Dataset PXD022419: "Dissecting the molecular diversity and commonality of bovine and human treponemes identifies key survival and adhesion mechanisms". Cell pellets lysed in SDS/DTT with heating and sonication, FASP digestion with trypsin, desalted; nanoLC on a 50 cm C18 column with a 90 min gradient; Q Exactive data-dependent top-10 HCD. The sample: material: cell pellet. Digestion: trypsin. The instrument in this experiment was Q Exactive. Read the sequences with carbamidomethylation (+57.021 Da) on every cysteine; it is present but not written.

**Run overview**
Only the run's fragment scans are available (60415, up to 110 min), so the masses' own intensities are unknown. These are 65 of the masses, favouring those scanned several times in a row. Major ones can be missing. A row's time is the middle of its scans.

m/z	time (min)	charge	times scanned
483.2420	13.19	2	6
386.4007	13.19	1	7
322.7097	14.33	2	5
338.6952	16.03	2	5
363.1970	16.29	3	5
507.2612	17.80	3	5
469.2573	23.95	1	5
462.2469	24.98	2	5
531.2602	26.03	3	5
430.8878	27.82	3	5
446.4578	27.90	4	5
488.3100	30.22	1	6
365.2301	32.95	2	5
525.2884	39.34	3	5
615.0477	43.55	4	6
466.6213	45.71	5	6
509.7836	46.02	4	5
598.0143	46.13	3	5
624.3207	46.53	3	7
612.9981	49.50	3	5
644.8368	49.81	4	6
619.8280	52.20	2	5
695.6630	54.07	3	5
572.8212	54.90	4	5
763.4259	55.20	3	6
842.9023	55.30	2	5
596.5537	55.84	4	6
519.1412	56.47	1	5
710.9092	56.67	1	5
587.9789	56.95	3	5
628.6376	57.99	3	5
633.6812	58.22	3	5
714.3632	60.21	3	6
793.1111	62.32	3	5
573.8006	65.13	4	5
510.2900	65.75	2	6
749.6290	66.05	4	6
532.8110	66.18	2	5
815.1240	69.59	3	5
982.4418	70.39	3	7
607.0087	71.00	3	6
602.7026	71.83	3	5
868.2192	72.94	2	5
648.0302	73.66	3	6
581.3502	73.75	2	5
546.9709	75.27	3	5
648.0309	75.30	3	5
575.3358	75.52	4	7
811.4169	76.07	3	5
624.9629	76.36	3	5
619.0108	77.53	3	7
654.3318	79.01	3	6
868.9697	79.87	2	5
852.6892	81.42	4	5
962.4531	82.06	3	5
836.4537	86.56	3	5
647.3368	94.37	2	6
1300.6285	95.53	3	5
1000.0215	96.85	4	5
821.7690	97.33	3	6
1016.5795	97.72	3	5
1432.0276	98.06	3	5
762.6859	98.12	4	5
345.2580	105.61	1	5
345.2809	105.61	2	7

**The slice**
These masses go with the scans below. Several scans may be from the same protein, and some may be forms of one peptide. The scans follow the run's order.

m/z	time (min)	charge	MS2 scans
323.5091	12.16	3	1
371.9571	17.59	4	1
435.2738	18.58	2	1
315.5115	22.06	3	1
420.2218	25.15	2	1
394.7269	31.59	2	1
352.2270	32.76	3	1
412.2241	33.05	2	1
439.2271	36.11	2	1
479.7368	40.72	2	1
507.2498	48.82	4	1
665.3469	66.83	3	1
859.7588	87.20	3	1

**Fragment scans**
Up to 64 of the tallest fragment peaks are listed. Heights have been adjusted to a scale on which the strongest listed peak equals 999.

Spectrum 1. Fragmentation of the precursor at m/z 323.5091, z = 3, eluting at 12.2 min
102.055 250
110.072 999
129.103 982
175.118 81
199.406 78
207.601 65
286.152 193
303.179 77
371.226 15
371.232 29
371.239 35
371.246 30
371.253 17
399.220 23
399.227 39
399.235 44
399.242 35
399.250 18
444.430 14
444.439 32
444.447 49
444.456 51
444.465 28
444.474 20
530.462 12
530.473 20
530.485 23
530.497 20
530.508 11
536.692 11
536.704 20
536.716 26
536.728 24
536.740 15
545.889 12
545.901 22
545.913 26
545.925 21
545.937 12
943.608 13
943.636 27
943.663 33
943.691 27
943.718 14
Top hit: unassigned

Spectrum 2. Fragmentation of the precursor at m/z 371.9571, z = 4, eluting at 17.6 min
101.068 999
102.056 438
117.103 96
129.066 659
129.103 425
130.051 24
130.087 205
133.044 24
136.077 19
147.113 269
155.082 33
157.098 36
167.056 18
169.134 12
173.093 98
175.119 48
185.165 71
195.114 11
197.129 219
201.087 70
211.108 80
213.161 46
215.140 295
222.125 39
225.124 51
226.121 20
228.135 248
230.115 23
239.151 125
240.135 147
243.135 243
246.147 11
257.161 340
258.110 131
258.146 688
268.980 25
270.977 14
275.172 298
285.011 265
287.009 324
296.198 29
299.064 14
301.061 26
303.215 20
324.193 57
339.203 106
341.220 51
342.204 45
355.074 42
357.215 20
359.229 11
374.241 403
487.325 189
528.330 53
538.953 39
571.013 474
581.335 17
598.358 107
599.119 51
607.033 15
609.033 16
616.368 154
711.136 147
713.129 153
Top hit: TKSPALQACPQKR (prob. 90%)
Protein: Small ribosomal subunit protein uS12 (rpsL, A0A0B7GWE0, Treponema phagedenis)
Assigned peaks: [(133.044, "immonium C(cam)"), (175.119, "y1"), (303.215, "y2"), (528.330, "y4"), (581.335, "b6-NH3"), (598.358, "b6")]

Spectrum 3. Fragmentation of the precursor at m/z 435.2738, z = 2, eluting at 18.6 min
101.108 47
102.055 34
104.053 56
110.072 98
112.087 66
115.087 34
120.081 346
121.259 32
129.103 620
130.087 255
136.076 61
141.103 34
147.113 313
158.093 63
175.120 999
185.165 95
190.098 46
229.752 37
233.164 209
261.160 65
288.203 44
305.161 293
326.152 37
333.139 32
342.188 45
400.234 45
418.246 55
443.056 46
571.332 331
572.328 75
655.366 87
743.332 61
Top hit: none found

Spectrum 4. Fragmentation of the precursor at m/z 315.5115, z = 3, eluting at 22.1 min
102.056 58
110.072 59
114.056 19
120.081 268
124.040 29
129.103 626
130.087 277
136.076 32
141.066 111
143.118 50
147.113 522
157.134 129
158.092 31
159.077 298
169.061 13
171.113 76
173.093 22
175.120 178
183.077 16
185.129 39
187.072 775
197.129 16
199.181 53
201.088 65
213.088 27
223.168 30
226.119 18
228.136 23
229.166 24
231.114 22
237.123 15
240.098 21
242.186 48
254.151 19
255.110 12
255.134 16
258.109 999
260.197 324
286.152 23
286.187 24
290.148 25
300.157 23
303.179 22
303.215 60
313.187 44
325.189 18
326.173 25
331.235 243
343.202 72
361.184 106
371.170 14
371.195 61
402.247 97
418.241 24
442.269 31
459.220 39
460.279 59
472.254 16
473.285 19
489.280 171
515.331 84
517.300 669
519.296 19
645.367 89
Top hit: DALGVADRK (prob. 99%)
Protein: Small ribosomal subunit protein uS12 (rpsL, A0A0B7GWE0, Treponema phagedenis)
Assigned peaks: [(129.103, "y1-H2O"), (130.087, "y1-NH3"), (147.113, "y1"), (159.077, "a2"), (169.061, "b2-H2O"), (187.072, "b2"), (228.136, "int(GVA)"), (286.187, "y2-NH3"), (300.157, "b3"), (303.215, "y2"), (418.241, "y3"), (472.254, "y4-NH3"), (489.280, "y4"), (645.367, "y6")]

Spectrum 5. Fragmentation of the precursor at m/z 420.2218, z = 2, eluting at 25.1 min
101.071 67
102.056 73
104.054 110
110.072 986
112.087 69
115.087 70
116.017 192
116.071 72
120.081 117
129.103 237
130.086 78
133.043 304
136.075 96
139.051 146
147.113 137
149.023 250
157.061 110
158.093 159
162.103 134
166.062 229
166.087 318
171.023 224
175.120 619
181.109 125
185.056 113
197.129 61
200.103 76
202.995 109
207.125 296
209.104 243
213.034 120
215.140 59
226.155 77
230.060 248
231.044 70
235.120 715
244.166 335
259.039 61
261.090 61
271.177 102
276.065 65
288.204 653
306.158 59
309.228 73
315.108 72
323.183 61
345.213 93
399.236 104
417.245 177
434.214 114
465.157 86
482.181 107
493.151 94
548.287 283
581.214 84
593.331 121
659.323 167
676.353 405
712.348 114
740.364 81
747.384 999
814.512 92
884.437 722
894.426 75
Top hit: VM[Oxidation]TFTPK (prob. 90%)
Protein: Small ribosomal subunit protein uS12 (rpsL, A0A0B7GWE0, Treponema phagedenis)
Assigned peaks: [(104.054, "immonium M"), (120.081, "immonium F"), (129.103, "y1-H2O"), (130.086, "y1-NH3"), (147.113, "y1"), (226.155, "y2-H2O"), (244.166, "y2"), (345.213, "y3"), (593.331, "y5"), (740.364, "y6")]
Another precursor seems to contribute: CDPHAQMEIR/3 at m/z 419.52, with y1 175.120, b2 276.065, y2 288.204, y3 417.245, y4 548.287, b5 581.214, y6 747.384, y7 884.437

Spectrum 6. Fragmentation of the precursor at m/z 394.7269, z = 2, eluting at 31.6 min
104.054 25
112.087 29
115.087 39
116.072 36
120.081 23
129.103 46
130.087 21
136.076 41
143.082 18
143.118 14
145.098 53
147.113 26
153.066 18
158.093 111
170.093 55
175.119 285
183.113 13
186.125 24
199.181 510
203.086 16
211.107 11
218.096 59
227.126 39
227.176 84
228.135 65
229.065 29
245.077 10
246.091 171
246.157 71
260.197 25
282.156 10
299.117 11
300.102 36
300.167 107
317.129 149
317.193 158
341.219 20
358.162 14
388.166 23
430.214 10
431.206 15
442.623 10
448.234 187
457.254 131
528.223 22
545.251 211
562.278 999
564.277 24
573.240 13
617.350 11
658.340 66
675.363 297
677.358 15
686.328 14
Top hit: LLNMAAR (prob. 99%)
Protein: DUF1957 domain-containing protein (FUT82_06130, A0A0B7GR54, Treponema phagedenis)
Assigned peaks: [(104.054, "immonium M"), (112.087, "immonium R-NH3"), (115.087, "int(AA-CO)"), (143.082, "int(AA)"), (158.093, "y1-NH3"), (175.119, "y1"), (199.181, "a2"), (203.086, "int(MA)"), (218.096, "int(NM-CO)"), (227.176, "b2"), (228.135, "int(LN)"), (246.091, "int(NM)"), (246.157, "y2"), (300.167, "y3-NH3"), (317.129, "int(NMA)"), (317.193, "y3"), (341.219, "b3"), (388.166, "int(NMAA)"), (430.214, "int(LNMA)"), (431.206, "y4-NH3"), (448.234, "y4"), (545.251, "y5-NH3"), (562.278, "y5"), (658.340, "y6-NH3"), (675.363, "y6")]

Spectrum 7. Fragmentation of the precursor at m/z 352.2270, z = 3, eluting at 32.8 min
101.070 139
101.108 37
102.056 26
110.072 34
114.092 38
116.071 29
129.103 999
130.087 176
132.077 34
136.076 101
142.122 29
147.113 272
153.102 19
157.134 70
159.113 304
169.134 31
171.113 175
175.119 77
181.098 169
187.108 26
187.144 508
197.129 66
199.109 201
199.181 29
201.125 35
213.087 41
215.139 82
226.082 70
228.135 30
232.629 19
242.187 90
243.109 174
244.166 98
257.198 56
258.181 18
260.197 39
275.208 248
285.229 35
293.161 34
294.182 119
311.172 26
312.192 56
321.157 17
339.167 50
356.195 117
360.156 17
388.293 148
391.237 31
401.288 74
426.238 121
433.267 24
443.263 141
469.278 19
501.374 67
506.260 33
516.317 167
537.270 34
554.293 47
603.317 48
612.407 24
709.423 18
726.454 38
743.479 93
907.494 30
Top hit: PTINQLIKK (prob. 99%)
Protein: Small ribosomal subunit protein uS12 (rpsL, A0A0B7GWE0, Treponema phagedenis)
Assigned peaks: [(101.070, "immonium Q"), (101.108, "immonium K"), (129.103, "y1-H2O"), (130.087, "y1-NH3"), (147.113, "y1"), (171.113, "a2"), (181.098, "b2-H2O"), (199.109, "b2"), (257.198, "y2-H2O"), (258.181, "y2-NH3"), (275.208, "y2"), (294.182, "b3-H2O"), (312.192, "b3"), (356.195, "int(INQ)"), (388.293, "y3"), (426.238, "b4"), (469.278, "int(INQL)"), (501.374, "y4"), (537.270, "b5-NH3"), (554.293, "b5"), (612.407, "y5-NH3"), (726.454, "y6-NH3"), (743.479, "y6")]

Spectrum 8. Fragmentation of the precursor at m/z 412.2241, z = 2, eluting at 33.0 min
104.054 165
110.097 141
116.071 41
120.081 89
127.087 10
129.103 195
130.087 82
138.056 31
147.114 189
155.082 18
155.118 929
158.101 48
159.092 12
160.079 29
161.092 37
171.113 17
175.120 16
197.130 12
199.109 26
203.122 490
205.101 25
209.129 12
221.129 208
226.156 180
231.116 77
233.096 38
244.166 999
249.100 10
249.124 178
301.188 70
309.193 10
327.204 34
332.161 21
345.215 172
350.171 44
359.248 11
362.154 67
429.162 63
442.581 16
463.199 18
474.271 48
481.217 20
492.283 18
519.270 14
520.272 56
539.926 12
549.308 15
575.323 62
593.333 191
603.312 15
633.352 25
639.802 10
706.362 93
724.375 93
Compared with scan 5, the neutral mass is about 16.00 Da lighter. The peaks in common include scan 5's y1, y2, y3 and y5. Moved by the same mass: that scan's y6 to 724.375.
Top hit: VMTFTPK (prob. 99%)
Protein: Small ribosomal subunit protein uS12 (rpsL, A0A0B7GWE0, Treponema phagedenis)
Assigned peaks: [(104.054, "immonium M"), (120.081, "immonium F"), (129.103, "y1-H2O"), (130.087, "y1-NH3"), (147.114, "y1"), (171.113, "int(TP-CO)"), (199.109, "int(TP)"), (203.122, "a2"), (205.101, "int(MT-CO)"), (221.129, "int(TF-CO)"), (226.156, "y2-H2O"), (231.116, "b2"), (233.096, "int(MT)"), (244.166, "y2"), (249.124, "int(TF)"), (327.204, "y3-H2O"), (332.161, "b3"), (345.215, "y3"), (350.171, "int(TFT)"), (474.271, "y4-H2O"), (481.217, "int(MTFT)"), (492.283, "y4"), (575.323, "y5-H2O"), (593.333, "y5"), (706.362, "y6-H2O"), (724.375, "y6")]

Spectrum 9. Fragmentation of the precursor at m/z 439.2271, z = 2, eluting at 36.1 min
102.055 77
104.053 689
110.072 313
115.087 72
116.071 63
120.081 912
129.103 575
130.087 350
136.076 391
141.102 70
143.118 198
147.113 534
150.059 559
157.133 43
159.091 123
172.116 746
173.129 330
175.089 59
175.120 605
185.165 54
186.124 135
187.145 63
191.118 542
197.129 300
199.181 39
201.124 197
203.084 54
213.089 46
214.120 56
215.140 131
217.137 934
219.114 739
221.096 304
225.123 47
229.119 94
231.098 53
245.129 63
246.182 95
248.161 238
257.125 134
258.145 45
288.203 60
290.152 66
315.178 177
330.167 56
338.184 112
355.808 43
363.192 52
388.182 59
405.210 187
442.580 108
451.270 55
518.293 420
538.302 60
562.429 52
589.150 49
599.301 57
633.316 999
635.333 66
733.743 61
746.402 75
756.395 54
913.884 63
Top hit: MIDITER (prob. 98%)
Protein: DUF1957 domain-containing protein (FUT82_06130, A0A0B7GR54, Treponema phagedenis)
Assigned peaks: [(102.055, "immonium E"), (104.053, "immonium M"), (175.120, "y1"), (217.137, "a2"), (245.129, "b2"), (330.167, "int(DIT)"), (388.182, "y3-NH3"), (405.210, "y3"), (518.293, "y4"), (633.316, "y5"), (746.402, "y6")]

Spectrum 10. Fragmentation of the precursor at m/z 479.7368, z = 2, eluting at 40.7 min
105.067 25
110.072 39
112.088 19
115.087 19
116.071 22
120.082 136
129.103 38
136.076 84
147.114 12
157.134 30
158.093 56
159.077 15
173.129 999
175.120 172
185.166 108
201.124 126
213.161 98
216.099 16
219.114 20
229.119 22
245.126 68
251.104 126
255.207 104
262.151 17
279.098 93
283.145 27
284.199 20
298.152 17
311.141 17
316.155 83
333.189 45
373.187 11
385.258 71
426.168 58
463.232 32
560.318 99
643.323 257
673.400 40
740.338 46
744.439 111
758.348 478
Top hit: SIDYFASR (prob. 99%)
Protein: DUF1957 domain-containing protein (FUT82_06130, A0A0B7GR54, Treponema phagedenis)
Assigned peaks: [(112.088, "immonium R-NH3"), (120.082, "immonium F"), (136.076, "immonium Y"), (158.093, "y1-NH3"), (159.077, "int(AS)"), (173.129, "a2"), (175.120, "y1"), (201.124, "b2"), (219.114, "int(FA)"), (229.119, "int(ID)"), (245.126, "y2-NH3"), (251.104, "int(DY-CO)"), (262.151, "y2"), (279.098, "int(DY)"), (283.145, "int(YF-CO)"), (311.141, "int(YF)"), (316.155, "b3"), (333.189, "y3"), (426.168, "int(DYF)"), (463.232, "y4-NH3"), (643.323, "y5"), (740.338, "y6-H2O"), (758.348, "y6")]
Another precursor seems to contribute: VLAIGISQR/2 at m/z 478.80, with b2 213.161, b3 284.199, y5 560.318, y6 673.400, y7 744.439

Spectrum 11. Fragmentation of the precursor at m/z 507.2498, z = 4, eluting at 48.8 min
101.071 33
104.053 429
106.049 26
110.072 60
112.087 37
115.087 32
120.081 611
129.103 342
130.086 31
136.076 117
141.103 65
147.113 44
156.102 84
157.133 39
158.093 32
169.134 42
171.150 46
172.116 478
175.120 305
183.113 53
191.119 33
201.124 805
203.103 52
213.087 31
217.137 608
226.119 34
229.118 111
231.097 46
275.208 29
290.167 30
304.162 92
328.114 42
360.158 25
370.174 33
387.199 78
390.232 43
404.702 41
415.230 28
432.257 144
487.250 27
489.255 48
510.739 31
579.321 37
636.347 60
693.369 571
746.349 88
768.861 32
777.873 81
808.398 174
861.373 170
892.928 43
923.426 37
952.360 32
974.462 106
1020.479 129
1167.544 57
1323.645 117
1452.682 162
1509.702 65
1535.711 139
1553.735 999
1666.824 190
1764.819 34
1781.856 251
Compared with scan 9, this peptide measures about 1148.53 Da heavier. The peaks in common include scan 9's y1. Moved by the same mass: that scan's y3 to 1553.735 (y13 here), y4 to 1666.824 (y14 here), y5 to 1781.856 (y15 here).
Top hit: MIDITERFPDDGGFKER (prob. 99%)
Protein: DUF1957 domain-containing protein (FUT82_06130, A0A0B7GR54, Treponema phagedenis)
Assigned peaks: [(104.053, "immonium M"), (112.087, "immonium R-NH3"), (120.081, "immonium F"), (158.093, "y1-NH3"), (175.120, "y1"), (201.124, "int(ID-CO)"), (203.103, "int(TE-CO)"), (213.087, "int(PD)"), (217.137, "a2"), (229.118, "int(ID)"), (231.097, "int(TE)"), (290.167, "y4++"), (304.162, "y2"), (328.114, "int(PDD)"), (360.158, "b3"), (387.199, "int(TER)"), (404.702, "y7++"), (415.230, "y3-NH3"), (432.257, "y3"), (510.739, "y9++"), (579.321, "y4"), (636.347, "y5"), (693.369, "y6"), (768.861, "y13-NH3++"), (808.398, "y7"), (923.426, "y8"), (1020.479, "y9"), (1167.544, "y10"), (1323.645, "y11"), (1452.682, "y12"), (1535.711, "y13-H2O"), (1553.735, "y13"), (1666.824, "y14"), (1764.819, "y15-NH3"), (1781.856, "y15")]

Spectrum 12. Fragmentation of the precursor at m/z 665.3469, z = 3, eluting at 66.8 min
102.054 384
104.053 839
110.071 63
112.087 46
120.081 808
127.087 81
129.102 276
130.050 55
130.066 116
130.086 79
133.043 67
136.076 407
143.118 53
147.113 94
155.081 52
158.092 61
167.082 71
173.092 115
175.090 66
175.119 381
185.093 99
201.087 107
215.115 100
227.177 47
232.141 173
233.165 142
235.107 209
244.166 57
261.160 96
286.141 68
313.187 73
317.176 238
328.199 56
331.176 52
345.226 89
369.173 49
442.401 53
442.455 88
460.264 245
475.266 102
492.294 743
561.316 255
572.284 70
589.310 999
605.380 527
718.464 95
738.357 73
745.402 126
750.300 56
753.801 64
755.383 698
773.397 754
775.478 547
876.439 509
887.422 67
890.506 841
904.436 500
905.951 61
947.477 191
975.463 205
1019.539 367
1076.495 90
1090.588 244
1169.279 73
Top hit: RGVFEPSMAEN[Deamidated]GLIFLGR (prob. 99%)
Protein: DUF1957 domain-containing protein (FUT82_06130, A0A0B7GR54, Treponema phagedenis)
Assigned peaks: [(102.054, "immonium E"), (104.053, "immonium M"), (112.087, "immonium R-NH3"), (120.081, "immonium F"), (158.092, "y1-NH3"), (167.082, "int(PS-H2O)"), (173.092, "int(AE-CO)"), (175.119, "y1"), (185.093, "int(PS)"), (201.087, "int(AE)"), (215.115, "y2-NH3"), (227.177, "int(LI)"), (232.141, "y2"), (233.165, "int(IF-CO)"), (261.160, "int(IF)"), (286.141, "int(N[Deamidated]GL)"), (328.199, "y3-NH3"), (345.226, "y3"), (460.264, "b4"), (475.266, "y4-NH3"), (492.294, "y4"), (561.316, "a5"), (572.284, "b5-NH3"), (589.310, "b5"), (605.380, "y5"), (718.464, "y6"), (745.402, "a7"), (755.383, "b7-H2O"), (773.397, "b7"), (775.478, "y7"), (876.439, "a8"), (887.422, "b8-NH3"), (890.506, "y8"), (904.436, "b8"), (947.477, "a9"), (975.463, "b9"), (1019.539, "y9"), (1090.588, "y10")]

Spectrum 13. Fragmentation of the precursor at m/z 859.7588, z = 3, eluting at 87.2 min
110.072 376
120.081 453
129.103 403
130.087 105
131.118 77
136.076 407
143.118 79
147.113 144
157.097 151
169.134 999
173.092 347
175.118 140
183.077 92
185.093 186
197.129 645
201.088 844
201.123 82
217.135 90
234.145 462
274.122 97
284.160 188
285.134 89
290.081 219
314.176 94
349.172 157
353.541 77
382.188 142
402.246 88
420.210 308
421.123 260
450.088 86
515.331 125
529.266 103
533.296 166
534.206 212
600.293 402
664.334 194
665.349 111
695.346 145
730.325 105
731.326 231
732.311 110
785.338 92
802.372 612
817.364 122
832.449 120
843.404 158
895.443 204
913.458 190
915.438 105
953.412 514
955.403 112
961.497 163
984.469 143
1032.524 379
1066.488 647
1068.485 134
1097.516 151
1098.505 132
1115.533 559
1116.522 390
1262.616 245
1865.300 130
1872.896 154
Top hit: EAIPFHFAMAISPVICEMLADSK (prob. 99%)
Protein: DUF1957 domain-containing protein (FUT82_06130, A0A0B7GR54, Treponema phagedenis)
Assigned peaks: [(110.072, "immonium H"), (120.081, "immonium F"), (129.103, "y1-H2O"), (130.087, "y1-NH3"), (147.113, "y1"), (157.097, "int(SP-CO)"), (169.134, "int(PV-CO)"), (173.092, "a2"), (183.077, "b2-H2O"), (185.093, "int(SP)"), (197.129, "int(PV)"), (201.088, "b2"), (201.123, "int(IS)"), (234.145, "y2"), (274.122, "int(IC)"), (284.160, "int(SPV)"), (285.134, "int(FH)"), (290.081, "int(CE)"), (314.176, "b3"), (349.172, "y3"), (382.188, "int(PFH)"), (420.210, "y4"), (421.123, "int(CEM)"), (533.296, "y5"), (534.206, "int(ICEM)"), (600.293, "int(PFHFA)"), (664.334, "y6"), (695.346, "b6"), (730.325, "int(PVICEM)"), (895.443, "b8-H2O"), (913.458, "b8"), (953.412, "y8"), (1066.488, "y9"), (1097.516, "b10-H2O"), (1115.533, "b10"), (1262.616, "y11")]

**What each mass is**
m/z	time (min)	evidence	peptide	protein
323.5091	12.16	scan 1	unknown	-
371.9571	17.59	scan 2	TKSPALQACPQKR	rpsL
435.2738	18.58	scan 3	unknown	-
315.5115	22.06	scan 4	DALGVADRK	rpsL
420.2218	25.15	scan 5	VM[Oxidation]TFTPK	rpsL
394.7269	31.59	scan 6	LLNMAAR	DUF1957 domain-containing protein (A0A0B7GR54)
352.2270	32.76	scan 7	PTINQLIKK	rpsL
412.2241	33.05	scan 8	VMTFTPK	rpsL
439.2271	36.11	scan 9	MIDITER	DUF1957 domain-containing protein (A0A0B7GR54)
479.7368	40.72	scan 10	SIDYFASR	DUF1957 domain-containing protein (A0A0B7GR54)
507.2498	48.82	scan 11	MIDITERFPDDGGFKER	DUF1957 domain-containing protein (A0A0B7GR54)
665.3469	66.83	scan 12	RGVFEPSMAEN[Deamidated]GLIFLGR	DUF1957 domain-containing protein (A0A0B7GR54)
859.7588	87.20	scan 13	EAIPFHFAMAISPVICEMLADSK	DUF1957 domain-containing protein (A0A0B7GR54)

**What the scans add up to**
- Scans 2, 4, 5, 7 and 8: 4 peptides of Small ribosomal subunit protein uS12 (rpsL, A0A0B7GWE0, Treponema phagedenis). These scans cover residues 2-10, 19-31, 37-43 and 103-111 of its 124 residues.
- Scans 6, 9, 10, 11, 12 and 13: 6 peptides of DUF1957 domain-containing protein (FUT82_06130, A0A0B7GR54, Treponema phagedenis). These scans cover residues 55-77, 133-140, 226-243 and 429-452 of its 525 residues.